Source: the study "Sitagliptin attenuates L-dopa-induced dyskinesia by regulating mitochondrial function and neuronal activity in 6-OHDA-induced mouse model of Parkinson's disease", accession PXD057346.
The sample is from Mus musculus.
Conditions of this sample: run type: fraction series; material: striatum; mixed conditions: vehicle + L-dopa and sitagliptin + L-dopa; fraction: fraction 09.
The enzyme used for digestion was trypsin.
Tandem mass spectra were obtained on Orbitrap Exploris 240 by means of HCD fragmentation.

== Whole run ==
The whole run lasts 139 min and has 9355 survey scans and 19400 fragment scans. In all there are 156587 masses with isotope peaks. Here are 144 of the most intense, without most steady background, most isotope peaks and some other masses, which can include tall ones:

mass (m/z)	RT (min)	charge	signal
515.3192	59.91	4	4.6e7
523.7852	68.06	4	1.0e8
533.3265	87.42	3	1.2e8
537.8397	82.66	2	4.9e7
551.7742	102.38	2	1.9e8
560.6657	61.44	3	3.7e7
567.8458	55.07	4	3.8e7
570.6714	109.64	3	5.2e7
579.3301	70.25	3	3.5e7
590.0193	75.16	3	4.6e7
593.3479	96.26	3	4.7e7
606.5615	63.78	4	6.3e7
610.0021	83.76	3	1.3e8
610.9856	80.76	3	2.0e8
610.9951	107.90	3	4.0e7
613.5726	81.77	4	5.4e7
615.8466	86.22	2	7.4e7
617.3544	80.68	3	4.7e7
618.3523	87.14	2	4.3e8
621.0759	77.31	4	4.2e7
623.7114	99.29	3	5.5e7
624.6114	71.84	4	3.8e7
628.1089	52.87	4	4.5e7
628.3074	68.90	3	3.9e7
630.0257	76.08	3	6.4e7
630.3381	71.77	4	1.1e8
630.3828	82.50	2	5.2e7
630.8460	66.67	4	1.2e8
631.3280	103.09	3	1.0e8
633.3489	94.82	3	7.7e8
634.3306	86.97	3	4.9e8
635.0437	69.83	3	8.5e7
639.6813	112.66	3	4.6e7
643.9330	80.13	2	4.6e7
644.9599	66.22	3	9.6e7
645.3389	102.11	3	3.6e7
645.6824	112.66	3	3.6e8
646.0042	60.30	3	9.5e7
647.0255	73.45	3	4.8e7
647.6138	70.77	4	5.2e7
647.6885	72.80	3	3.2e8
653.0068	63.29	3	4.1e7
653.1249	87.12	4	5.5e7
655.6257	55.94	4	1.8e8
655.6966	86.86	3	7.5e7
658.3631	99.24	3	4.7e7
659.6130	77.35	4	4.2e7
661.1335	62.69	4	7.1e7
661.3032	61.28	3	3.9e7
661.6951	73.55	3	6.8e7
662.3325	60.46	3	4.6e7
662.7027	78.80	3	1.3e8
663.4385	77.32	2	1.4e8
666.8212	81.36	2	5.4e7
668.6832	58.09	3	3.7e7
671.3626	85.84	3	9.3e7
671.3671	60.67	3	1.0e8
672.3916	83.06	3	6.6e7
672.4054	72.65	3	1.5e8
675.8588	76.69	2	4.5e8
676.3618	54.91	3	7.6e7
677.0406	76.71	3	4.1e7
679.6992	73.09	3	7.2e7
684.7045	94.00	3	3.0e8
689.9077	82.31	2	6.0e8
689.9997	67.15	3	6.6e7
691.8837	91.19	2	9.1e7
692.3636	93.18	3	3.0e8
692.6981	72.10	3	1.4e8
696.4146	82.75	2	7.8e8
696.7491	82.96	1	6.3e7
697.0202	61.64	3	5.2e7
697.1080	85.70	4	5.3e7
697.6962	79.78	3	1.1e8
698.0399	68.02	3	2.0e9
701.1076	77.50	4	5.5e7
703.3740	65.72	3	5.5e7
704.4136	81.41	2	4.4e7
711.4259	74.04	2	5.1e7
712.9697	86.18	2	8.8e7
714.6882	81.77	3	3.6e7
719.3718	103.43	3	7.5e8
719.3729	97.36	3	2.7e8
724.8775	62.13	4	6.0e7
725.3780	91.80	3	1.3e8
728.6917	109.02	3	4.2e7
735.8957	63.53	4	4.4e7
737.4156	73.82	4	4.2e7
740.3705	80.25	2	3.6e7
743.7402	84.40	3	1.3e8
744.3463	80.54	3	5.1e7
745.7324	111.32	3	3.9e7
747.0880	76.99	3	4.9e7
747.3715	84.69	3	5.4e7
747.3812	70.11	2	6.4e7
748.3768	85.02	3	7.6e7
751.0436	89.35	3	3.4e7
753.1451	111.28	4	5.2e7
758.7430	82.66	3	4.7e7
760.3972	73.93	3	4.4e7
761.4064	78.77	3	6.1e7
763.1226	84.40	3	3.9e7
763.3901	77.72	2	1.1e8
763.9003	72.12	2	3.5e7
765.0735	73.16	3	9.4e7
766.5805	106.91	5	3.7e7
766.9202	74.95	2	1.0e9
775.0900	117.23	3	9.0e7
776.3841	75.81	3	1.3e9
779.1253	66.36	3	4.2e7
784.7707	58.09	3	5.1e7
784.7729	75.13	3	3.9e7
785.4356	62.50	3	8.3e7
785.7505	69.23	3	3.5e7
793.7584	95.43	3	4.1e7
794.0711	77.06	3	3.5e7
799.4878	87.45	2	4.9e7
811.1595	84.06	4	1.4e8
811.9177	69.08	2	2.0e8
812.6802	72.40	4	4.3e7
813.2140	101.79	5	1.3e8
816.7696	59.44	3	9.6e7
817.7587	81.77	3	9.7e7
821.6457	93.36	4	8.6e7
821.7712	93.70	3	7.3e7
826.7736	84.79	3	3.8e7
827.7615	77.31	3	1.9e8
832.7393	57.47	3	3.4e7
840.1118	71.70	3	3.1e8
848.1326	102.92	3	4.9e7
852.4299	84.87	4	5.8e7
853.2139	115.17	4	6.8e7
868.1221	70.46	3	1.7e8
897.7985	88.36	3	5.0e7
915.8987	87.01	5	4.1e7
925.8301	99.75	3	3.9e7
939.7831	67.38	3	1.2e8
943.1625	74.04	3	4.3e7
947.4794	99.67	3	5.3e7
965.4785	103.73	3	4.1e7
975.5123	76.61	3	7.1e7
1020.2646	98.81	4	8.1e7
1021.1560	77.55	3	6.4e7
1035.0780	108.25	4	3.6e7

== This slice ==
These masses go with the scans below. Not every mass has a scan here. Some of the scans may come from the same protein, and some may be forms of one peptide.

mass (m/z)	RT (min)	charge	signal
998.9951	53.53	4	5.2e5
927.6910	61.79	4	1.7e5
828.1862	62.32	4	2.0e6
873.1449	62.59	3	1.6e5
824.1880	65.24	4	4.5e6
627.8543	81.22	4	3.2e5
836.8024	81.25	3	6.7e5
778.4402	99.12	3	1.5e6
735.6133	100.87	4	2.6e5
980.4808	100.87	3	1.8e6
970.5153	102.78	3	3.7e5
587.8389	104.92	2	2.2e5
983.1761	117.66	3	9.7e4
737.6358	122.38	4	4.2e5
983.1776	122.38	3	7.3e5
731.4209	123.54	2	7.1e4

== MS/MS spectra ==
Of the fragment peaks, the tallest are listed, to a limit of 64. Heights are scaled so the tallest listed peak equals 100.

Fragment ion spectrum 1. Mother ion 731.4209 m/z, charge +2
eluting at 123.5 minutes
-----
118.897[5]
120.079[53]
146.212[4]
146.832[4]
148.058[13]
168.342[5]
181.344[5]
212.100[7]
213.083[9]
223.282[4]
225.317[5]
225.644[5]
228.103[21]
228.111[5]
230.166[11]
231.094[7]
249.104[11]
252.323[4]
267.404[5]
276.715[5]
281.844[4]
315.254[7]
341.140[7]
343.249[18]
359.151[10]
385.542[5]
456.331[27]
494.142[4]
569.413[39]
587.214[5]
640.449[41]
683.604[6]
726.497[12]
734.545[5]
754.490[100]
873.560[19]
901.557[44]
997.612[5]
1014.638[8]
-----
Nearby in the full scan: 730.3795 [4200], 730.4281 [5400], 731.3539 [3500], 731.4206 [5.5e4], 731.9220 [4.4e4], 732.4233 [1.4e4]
Peptide: (+229.16)-ILLANFLAQTE
Conf.: confident, 99%
Alternative assignments: -
Protein: Glucose-6-phosphate isomerase (Gpi, P06745)
Peak identities:
  754.490 b5
  120.079 Imm-F
  901.557 b6
  640.449 b4
  569.413 b3
  456.331 b2
  873.560 a6
  343.249 b1
  148.058 y1
  726.497 a5
  230.166 cleaved tag
  249.104 y2
  359.151 y3-H2O
  1014.638 b7
  231.094 y2-H2O
  315.254 a1
  997.612 b7-NH3

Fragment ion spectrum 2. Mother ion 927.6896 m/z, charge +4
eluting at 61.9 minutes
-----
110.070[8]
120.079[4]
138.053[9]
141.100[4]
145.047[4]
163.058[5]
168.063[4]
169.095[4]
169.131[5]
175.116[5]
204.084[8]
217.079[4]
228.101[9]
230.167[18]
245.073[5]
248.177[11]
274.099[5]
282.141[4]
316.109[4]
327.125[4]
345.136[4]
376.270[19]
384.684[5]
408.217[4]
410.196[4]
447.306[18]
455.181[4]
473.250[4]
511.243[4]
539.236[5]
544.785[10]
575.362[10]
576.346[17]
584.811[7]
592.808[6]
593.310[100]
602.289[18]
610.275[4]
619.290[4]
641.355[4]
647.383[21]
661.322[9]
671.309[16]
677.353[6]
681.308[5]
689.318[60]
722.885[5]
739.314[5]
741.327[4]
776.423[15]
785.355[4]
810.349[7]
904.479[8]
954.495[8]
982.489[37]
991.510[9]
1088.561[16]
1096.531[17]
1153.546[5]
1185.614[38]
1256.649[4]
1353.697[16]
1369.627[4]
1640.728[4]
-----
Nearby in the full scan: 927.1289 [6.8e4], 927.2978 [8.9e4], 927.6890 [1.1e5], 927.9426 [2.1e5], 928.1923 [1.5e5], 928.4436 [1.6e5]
Peptide: (+229.16)-GEGESPPVNGTDEAAGATGDAIEPAPPSQEAEAK(+229.16)
Conf.: confident, 99%
Alternative assignments: -
Protein: MARCKS-related protein (Marcksl1, P28667)
Peak identities:
  593.310 y9 2+
  689.318 b5
  1185.614 y9
  982.489 b8
  647.383 y4
  376.270 y1
  602.289 b4
  447.306 y2
  230.167 cleaved tag
  1096.531 b9
  576.346 y3
  1353.697 y11
  1088.561 y8
  671.309 b5-H2O
  776.423 y5
  544.785 y8 2+
  661.322 a5
  991.510 y7
  904.479 y6
  954.495 a8
  677.353 y11 2+
  274.099 int(GES)
  1153.546 b10
  245.073 int(DE)
  539.236 int(PPSQE)
  1256.649 y10
  141.100 int(PA-CO)
  408.217 int(PPVN)
  345.136 int(SQE)
  327.125 int(SQE-H2O)
  169.095 int(PA)
  473.250 b3
  610.275 int(PPSQEA)
  1640.728 b15
  217.079 int(ES)
  1369.627 b12
  316.109 int(EGE)
  410.196 int(PPSQ)
  282.141 int(SPP)

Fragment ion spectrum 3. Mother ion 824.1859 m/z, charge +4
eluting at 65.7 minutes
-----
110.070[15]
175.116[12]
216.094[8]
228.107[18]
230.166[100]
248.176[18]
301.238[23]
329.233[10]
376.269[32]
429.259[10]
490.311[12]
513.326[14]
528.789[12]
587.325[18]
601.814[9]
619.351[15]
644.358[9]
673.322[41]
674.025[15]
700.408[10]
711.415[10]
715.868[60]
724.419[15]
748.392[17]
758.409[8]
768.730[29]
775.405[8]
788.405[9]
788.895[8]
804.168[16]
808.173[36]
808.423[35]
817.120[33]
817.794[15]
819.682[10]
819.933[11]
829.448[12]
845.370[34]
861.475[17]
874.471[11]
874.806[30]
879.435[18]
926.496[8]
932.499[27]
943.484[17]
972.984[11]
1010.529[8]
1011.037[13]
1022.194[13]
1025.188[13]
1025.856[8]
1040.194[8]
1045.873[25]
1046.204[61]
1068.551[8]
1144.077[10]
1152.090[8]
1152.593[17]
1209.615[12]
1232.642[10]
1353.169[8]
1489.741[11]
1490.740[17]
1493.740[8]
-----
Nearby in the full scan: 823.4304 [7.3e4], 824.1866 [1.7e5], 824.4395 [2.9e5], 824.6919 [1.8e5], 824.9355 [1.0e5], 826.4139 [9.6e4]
Peptide: (+229.16)-GAAEDGDK(+229.16)LDIGNTEMK(+229.16)LEENK(+229.16)
Conf.: confident, 99%
Alternative assignments: -
Protein: B-cell receptor-associated protein 31 (Bcap31, Q61335)
Peak identities:
  230.166 cleaved tag
  715.868 b10 2+
  673.322 b5
  845.370 b7
  817.120 y15 3+
  376.269 y1
  874.806 y17 3+ isotope
  932.499 y12 2+
  748.392 y4
  861.475 y5
  619.351 y3
  490.311 y2
  819.933 prec-NH3 4+
  972.984 b15 2+
  874.471 y17 3+
  429.259 b3
  819.682 prec-H2O 4+
  601.814 b8 2+

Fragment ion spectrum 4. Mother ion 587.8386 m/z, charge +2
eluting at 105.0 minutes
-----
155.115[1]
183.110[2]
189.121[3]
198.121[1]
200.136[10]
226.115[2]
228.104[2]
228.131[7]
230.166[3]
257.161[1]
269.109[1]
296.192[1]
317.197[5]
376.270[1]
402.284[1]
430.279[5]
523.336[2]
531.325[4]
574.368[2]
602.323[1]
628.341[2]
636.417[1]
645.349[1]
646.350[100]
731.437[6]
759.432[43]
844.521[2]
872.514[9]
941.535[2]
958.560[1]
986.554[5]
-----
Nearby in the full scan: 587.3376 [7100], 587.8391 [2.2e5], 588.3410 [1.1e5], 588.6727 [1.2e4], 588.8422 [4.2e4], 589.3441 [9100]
Peptide: (+229.16)-SITDIINIG
Conf.: confident, 99%
Alternative assignments: -
Protein: Glucose-6-phosphate isomerase (Gpi, P06745)
Peak identities:
  646.350 b4
  759.432 b5
  200.136 int(IN-CO)
  872.514 b6
  228.131 int(IN)
  731.437 a5
  986.554 b7
  317.197 b1
  430.279 b2
  531.325 b3
  189.121 y2
  230.166 cleaved tag
  844.521 a6
  628.341 b4-H2O
  958.560 a7
  402.284 a2

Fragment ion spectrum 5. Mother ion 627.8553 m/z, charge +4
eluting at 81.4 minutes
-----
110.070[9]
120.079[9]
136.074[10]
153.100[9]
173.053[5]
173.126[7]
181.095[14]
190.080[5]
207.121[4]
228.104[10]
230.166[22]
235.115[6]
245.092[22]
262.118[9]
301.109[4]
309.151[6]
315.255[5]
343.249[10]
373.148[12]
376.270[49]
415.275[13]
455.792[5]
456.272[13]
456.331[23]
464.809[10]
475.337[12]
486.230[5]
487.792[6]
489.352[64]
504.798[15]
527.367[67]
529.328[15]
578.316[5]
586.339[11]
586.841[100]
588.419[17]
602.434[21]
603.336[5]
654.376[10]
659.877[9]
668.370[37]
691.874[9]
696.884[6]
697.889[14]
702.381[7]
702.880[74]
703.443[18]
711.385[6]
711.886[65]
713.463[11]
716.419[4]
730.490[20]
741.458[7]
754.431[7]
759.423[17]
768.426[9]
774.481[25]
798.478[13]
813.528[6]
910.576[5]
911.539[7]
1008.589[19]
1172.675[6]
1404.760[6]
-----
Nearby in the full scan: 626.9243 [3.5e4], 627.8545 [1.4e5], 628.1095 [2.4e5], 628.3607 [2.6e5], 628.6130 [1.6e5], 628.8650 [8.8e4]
Peptide: (+229.16)-ILAVN(+0.98)GQSIINM(+15.99)PHADIVK(+229.16)
Conf.: confident, 98%
Alternative assignments: -
Protein: Membrane-associated guanylate kinase, WW and PDZ domain-containing protein 2 (Magi2, Q9WVQ1)
Peak identities:
  527.367 b3
  376.270 y1
  774.481 y5
  456.331 b2
  230.166 cleaved tag
  1008.589 y7
  703.443 y4
  588.419 y3
  504.798 y7 2+
  798.478 b6
  456.272 y6 2+
  475.337 y2
  713.463 a5
  343.249 b1
  659.877 y10-CH4SO 2+
  691.874 y10 2+
  110.070 Imm-H
  741.458 b5
  911.539 y6
  315.255 a1
  578.316 y8 2+
  301.109 int(N(+0.98)GQ)

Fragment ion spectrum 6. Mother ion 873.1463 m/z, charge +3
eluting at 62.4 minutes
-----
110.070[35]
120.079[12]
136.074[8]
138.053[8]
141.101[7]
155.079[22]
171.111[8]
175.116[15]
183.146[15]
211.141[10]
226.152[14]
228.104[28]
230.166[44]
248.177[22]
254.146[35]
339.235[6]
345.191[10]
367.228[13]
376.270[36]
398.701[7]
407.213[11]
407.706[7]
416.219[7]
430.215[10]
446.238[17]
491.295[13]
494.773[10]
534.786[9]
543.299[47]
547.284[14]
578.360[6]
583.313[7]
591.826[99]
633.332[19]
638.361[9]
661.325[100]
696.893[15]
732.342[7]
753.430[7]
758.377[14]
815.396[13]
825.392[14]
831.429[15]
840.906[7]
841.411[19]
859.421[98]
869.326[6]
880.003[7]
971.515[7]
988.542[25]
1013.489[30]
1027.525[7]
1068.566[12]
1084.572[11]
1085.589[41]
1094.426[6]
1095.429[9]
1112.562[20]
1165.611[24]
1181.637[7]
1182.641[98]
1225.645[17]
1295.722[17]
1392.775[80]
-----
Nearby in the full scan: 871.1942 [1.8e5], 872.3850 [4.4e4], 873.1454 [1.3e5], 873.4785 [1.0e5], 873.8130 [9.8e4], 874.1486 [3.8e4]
Peptide: (+229.16)-DTTNPTPGVLPLPPPQAC(+57.02)RK(+229.16)
Conf.: confident, 99%
Alternative assignments: -
Protein: Membrane-associated guanylate kinase, WW and PDZ domain-containing protein 2 (Magi2, Q9WVQ1)
Peak identities:
  661.325 b4
  591.826 y8 2+
  1182.641 y8
  859.421 b6
  1392.775 y10
  543.299 y7 2+
  230.166 cleaved tag
  1085.589 y7
  376.270 y1
  254.146 int(PGV)
  1013.489 b8
  988.542 y6
  1165.611 y8-NH3
  155.079 int(PG)
  1112.562 b9
  841.411 b6-H2O
  633.332 a4
  446.238 b2
  1295.722 y9
  1225.645 b10
  183.146 int(LP-CO)
  831.429 a6
  696.893 y10 2+
  547.284 b3
  758.377 b5
  367.228 int(PGVL)
  1068.566 y7-NH3
  1084.572 a9
  494.773 y6 2+
  345.191 b1
  211.141 int(LP)
  534.786 y7-NH3 2+
  583.313 y8-NH3 2+
  971.515 y6-NH3
  753.430 y11 2+
  880.003 y14 2+

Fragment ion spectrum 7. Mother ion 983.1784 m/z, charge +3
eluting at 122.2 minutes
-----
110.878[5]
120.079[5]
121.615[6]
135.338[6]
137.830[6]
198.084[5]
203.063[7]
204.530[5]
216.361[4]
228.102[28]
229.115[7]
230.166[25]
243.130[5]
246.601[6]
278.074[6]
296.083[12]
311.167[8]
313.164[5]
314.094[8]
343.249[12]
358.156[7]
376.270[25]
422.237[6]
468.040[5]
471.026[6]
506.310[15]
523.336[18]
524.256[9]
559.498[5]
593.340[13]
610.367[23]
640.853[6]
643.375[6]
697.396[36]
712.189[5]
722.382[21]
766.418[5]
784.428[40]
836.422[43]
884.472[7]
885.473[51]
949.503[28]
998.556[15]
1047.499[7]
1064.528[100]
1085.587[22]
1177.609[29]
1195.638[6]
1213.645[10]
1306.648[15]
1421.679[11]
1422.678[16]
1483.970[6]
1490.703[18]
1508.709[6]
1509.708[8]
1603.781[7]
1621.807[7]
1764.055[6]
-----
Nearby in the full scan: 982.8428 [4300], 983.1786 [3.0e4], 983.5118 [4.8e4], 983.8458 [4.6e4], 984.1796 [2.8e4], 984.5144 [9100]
Peptide: (+229.16)-IYSENLDLEDSLLQSLTSSSFK(+229.16)
Conf.: confident, 99%
Alternative assignments: -
Protein: Microtubule-associated protein 9 (Map9, Q3TRR0)
Peak identities:
  1064.528 b7
  885.473 y6
  836.422 b5
  784.428 y5
  697.396 y4
  1177.609 b8
  949.503 b6
  230.166 cleaved tag
  376.270 y1
  610.367 y3
  1085.587 y8
  722.382 b4
  523.336 y2
  1490.703 b11-H2O
  1422.678 b10 isotope
  506.310 b2
  998.556 y7
  1306.648 b9
  593.340 b3
  343.249 b1
  1421.679 b10
  1213.645 y9
  1509.708 b11 isotope
  229.115 int(LD)
  1603.781 b12-H2O
  358.156 int(DLE)
  203.063 int(DS)
  1047.499 b7-NH3
  1195.638 y9-H2O
  1508.709 b11
  766.418 y5-H2O
  243.130 int(LE)
  120.079 Imm-F

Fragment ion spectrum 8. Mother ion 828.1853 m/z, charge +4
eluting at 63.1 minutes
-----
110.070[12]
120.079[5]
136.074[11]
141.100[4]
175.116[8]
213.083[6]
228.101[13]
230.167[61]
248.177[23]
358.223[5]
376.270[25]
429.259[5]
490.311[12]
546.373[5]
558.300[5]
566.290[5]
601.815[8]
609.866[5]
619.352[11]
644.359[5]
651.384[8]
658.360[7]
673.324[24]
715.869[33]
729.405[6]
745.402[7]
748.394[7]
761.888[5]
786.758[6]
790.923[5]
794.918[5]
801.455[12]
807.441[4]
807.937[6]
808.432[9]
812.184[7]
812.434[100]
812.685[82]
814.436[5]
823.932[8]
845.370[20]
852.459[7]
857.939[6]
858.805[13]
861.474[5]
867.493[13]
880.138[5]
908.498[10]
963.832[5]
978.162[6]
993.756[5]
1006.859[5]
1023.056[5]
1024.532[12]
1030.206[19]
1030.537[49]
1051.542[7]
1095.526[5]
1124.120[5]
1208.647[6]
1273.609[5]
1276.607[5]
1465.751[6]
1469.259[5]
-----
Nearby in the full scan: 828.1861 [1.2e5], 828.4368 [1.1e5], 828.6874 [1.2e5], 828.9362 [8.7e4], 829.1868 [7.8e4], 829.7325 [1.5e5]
Compared with scan 3, the neutral mass is about 16.00 Da heavier. Shared peaks include scan 3's b7, b8 2+, b10 2+, y1, y2, y3, y4 and y5.
Peptide: (+229.16)-GAAEDGDK(+229.16)LDIGNTEM(+15.99)K(+229.16)LEENK(+229.16)
Conf.: confident, 99%
Alternative assignments: -
Protein: B-cell receptor-associated protein 31 (Bcap31, Q61335)
Peak identities:
  230.167 cleaved tag
  715.869 b10 2+
  376.270 y1
  673.324 b5
  845.370 b7
  490.311 y2
  619.352 y3
  823.932 prec-NH3 4+
  601.815 b8 2+
  658.360 b9 2+
  748.394 y4
  812.184 prec-CH4SO 4+
  857.939 b13 2+
  609.866 y6 2+
  429.259 b3
  358.223 b2
  558.300 b4
  861.474 y5

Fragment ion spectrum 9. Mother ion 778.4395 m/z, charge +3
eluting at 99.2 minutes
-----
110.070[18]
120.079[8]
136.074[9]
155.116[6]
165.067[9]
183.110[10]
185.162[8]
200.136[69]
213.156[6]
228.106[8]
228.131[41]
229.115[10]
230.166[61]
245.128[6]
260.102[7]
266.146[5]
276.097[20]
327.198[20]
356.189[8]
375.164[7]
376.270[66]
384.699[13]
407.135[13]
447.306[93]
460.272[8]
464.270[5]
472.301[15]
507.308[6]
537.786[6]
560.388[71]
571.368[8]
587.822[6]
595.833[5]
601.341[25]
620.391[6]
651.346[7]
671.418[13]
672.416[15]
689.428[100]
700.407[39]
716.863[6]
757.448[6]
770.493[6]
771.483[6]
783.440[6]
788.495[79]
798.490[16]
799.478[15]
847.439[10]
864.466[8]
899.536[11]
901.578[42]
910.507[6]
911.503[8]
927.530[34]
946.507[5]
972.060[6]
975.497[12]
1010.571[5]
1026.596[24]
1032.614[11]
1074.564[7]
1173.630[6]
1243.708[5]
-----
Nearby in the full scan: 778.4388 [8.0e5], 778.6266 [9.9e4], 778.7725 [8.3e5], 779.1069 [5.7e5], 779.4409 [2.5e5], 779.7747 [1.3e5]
Peptide: NLVNK(+229.16)EVM(+15.99)QMLVELAK(+229.16)
Conf.: confident, 99%
Alternative assignments: -
Protein: Glucose-6-phosphate isomerase (Gpi, P06745)
Peak identities:
  689.428 y4
  447.306 y2
  788.495 y5
  560.388 y3
  200.136 a2
  376.270 y1
  230.166 cleaved tag
  901.578 y6
  228.131 b2
  700.407 int(VNK(+229.16)E)
  927.530 b6
  601.341 int(NK(+229.16)E)
  1026.596 b7
  327.198 b3
  276.097 int(M(+15.99)Q)
  798.490 b5
  472.301 int(NK(+229.16))
  671.418 y4-H2O
  407.135 int(M(+15.99)QM)
  899.536 a6
  1032.614 y7
  229.115 int(EV)
  571.368 int(VNK(+229.16))
  185.162 int(LV-CO)
  651.346 b9 2+
  375.164 int(VM(+15.99)Q)
  260.102 int(QM)
  716.863 b10 2+
  1173.630 b8
  770.493 a5
  213.156 int(LV)
  245.128 int(ML)
  910.507 b6-NH3
  464.270 b6 2+
  1243.708 y9-CH4SO

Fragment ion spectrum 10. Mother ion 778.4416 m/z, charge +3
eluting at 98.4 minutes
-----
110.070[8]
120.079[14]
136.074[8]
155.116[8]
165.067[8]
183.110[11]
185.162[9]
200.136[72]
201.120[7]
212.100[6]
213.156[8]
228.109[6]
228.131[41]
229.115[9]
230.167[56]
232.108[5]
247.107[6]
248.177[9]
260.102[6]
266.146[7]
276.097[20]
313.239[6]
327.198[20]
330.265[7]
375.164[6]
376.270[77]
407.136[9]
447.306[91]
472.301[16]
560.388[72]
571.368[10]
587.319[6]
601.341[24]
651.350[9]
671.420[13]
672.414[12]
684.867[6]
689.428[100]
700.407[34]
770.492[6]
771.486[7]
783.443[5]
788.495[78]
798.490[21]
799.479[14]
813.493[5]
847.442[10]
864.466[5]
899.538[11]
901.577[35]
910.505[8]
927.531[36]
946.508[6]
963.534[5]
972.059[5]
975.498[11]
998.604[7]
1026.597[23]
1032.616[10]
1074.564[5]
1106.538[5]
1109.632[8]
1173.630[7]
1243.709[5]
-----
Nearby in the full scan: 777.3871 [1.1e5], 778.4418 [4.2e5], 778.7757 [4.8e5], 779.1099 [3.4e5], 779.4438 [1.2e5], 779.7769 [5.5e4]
Same precursor as scan 9. Shared peaks include that scan's b9 2+, y1, y2, y3, y4, y5, y6 and y7.
Peptide: NLVNK(+229.16)EVM(+15.99)QMLVELAK(+229.16)
Conf.: confident, 99%
Alternative assignments: -
Protein: Glucose-6-phosphate isomerase (Gpi, P06745)
Peak identities:
  689.428 y4
  447.306 y2
  788.495 y5
  376.270 y1
  200.136 a2
  560.388 y3
  230.167 cleaved tag
  228.131 b2
  927.531 b6
  901.577 y6
  700.407 int(VNK(+229.16)E)
  601.341 int(NK(+229.16)E)
  1026.597 b7
  798.490 b5
  276.097 int(M(+15.99)Q)
  327.198 b3
  472.301 int(NK(+229.16))
  671.420 y4-H2O
  899.538 a6
  1032.616 y7
  571.368 int(VNK(+229.16))
  407.136 int(M(+15.99)QM)
  651.350 b9 2+
  185.162 int(LV-CO)
  229.115 int(EV)
  213.156 int(LV)
  910.505 b6-NH3
  1109.632 b8-CH4SO
  998.604 a7
  1173.630 b8
  201.120 int(EV-CO)
  375.164 int(VM(+15.99)Q)
  260.102 int(QM)
  247.107 int(VM(+15.99))
  587.319 b8 2+
  770.492 a5
  232.108 int(QM-CO)
  1243.709 y9-CH4SO

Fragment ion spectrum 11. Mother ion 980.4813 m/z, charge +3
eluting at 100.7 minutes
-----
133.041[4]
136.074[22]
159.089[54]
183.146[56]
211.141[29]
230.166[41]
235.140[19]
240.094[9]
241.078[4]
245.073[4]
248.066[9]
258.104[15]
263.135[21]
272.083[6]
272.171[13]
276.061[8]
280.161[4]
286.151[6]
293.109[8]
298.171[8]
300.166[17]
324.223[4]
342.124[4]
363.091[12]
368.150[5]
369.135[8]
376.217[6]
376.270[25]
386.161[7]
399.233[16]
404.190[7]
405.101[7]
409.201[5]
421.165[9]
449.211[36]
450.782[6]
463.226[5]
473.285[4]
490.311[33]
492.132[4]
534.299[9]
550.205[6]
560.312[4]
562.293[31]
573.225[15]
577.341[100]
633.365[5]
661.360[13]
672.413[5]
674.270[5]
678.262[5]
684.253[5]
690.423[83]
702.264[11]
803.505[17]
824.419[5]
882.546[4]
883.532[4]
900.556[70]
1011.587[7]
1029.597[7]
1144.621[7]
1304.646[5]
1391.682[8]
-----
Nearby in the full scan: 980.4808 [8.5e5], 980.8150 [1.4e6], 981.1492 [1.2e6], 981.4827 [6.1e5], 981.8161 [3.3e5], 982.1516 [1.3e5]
Peptide: YVWLVYEQEQPLSC(+57.02)DEPILSNK(+229.16)
Conf.: confident, 99%
Alternative assignments: -
Protein: Phosphatidylethanolamine-binding protein 1 (Pebp1, P70296)
Peak identities:
  577.341 y3
  690.423 y4
  900.556 y6
  183.146 int(PL-CO)
  159.089 Imm-W
  230.166 cleaved tag
  449.211 b3
  490.311 y2
  562.293 b4
  211.141 int(PL)
  376.270 y1
  136.074 Imm-Y
  263.135 b2
  235.140 a2
  803.505 y5
  300.166 int(WL)
  399.233 int(VWL)
  573.225 int(PLSC(+57.02)D)
  258.104 int(EQ)
  661.360 b5
  272.171 int(WL-CO)
  363.091 int(SC(+57.02)D)
  702.264 int(PLSC(+57.02)DE)
  421.165 int(YEQ)
  534.299 a4
  248.066 int(SC(+57.02))
  240.094 int(EQ-H2O)
  1391.682 y10
  298.171 int(PLS)
  293.109 int(YE)
  276.061 int(C(+57.02)D)
  405.101 int(C(+57.02)DE)
  386.161 int(QEQ)
  1029.597 y7
  1144.621 y8
  1011.587 y7-H2O
  450.782 y6 2+
  286.151 int(VW)
  550.205 int(YEQE)
  376.217 int(LVY)
  633.365 a5
  1304.646 y9
  824.419 b6
  368.150 int(QEQ-H2O)
  672.413 y4-H2O
  245.073 int(DE)
  280.161 int(PLS-H2O)
  473.285 y2-NH3
  492.132 int(SC(+57.02)DE)
  342.124 int(DEP)
  324.223 int(PIL)
  883.532 y6-NH3
  560.312 y3-NH3
  882.546 y6-H2O
  133.041 Imm-C(cam)

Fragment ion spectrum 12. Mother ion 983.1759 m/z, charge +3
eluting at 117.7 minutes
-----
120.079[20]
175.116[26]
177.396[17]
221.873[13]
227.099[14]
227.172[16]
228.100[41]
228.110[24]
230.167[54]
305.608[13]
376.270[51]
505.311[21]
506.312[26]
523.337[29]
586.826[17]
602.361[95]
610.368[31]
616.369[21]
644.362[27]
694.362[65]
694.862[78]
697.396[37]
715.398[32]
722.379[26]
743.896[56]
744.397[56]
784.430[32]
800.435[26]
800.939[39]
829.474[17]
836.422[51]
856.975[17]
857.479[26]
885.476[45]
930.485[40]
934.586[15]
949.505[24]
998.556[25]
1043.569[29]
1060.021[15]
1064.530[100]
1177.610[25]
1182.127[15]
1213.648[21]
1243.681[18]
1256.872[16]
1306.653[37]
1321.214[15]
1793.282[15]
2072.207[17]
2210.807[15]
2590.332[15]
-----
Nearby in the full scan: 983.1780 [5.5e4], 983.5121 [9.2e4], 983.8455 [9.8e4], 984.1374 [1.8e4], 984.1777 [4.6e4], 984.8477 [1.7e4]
Same precursor as scan 7, but 4 min earlier. Shared peaks include that scan's y1, y2, y3, y4, y5, y6, y7 and y9.
Peptide: (+229.16)-IYSENLDLEDSLLQSLTSSSFK(+229.16)
Conf.: confident, 99%
Alternative assignments: -
Protein: Microtubule-associated protein 9 (Map9, Q3TRR0)
Peak identities:
  1064.530 b7
  230.167 cleaved tag
  376.270 y1
  836.422 b5
  885.476 y6
  697.396 y4
  1306.653 b9
  784.430 y5
  610.368 y3
  523.337 y2
  506.312 b2
  722.379 b4
  998.556 y7
  1177.610 b8
  949.505 b6
  1213.648 y9
  120.079 Imm-F

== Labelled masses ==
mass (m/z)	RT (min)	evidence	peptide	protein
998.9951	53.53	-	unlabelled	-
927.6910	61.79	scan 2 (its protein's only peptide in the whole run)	(+229.16)-GEGESPPVNGTDEAAGATGDAIEPAPPSQEAEAK(+229.16)	Marcksl1 (rests on one peptide)
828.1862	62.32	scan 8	(+229.16)-GAAEDGDK(+229.16)LDIGNTEM(+15.99)K(+229.16)LEENK(+229.16)	Bcap31
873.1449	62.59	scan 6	(+229.16)-DTTNPTPGVLPLPPPQAC(+57.02)RK(+229.16)	Magi2
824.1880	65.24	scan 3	(+229.16)-GAAEDGDK(+229.16)LDIGNTEMK(+229.16)LEENK(+229.16)	Bcap31
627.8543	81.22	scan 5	(+229.16)-ILAVN(+0.98)GQSIINM(+15.99)PHADIVK(+229.16)	Magi2
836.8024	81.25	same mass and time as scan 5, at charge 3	(+229.16)-ILAVN(+0.98)GQSIINM(+15.99)PHADIVK(+229.16)	Magi2
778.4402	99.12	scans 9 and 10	NLVNK(+229.16)EVM(+15.99)QMLVELAK(+229.16)	Gpi
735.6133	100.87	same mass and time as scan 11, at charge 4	YVWLVYEQEQPLSC(+57.02)DEPILSNK(+229.16)	Pebp1
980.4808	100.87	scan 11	YVWLVYEQEQPLSC(+57.02)DEPILSNK(+229.16)	Pebp1
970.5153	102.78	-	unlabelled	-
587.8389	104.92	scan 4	(+229.16)-SITDIINIG	Gpi
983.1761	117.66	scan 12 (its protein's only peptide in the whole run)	(+229.16)-IYSENLDLEDSLLQSLTSSSFK(+229.16)	Map9 (rests on one peptide)
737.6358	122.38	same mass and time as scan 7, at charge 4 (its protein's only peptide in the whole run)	(+229.16)-IYSENLDLEDSLLQSLTSSSFK(+229.16)	Map9 (rests on one peptide)
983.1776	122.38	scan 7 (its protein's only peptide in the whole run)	(+229.16)-IYSENLDLEDSLLQSLTSSSFK(+229.16)	Map9 (rests on one peptide)
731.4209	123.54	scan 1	(+229.16)-ILLANFLAQTE	Gpi

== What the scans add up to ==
- Scans 1, 4, 9 and 10: 3 peptides of Glucose-6-phosphate isomerase (Gpi, P06745). These scans cover residues 58-73, 148-156 and 424-434 of its 558 residues.
- Scans 5 and 6: 2 peptides of Membrane-associated guanylate kinase, WW and PDZ domain-containing protein 2 (Magi2, Q9WVQ1). These scans cover residues 974-992 and 1256-1275 of its 1275 residues.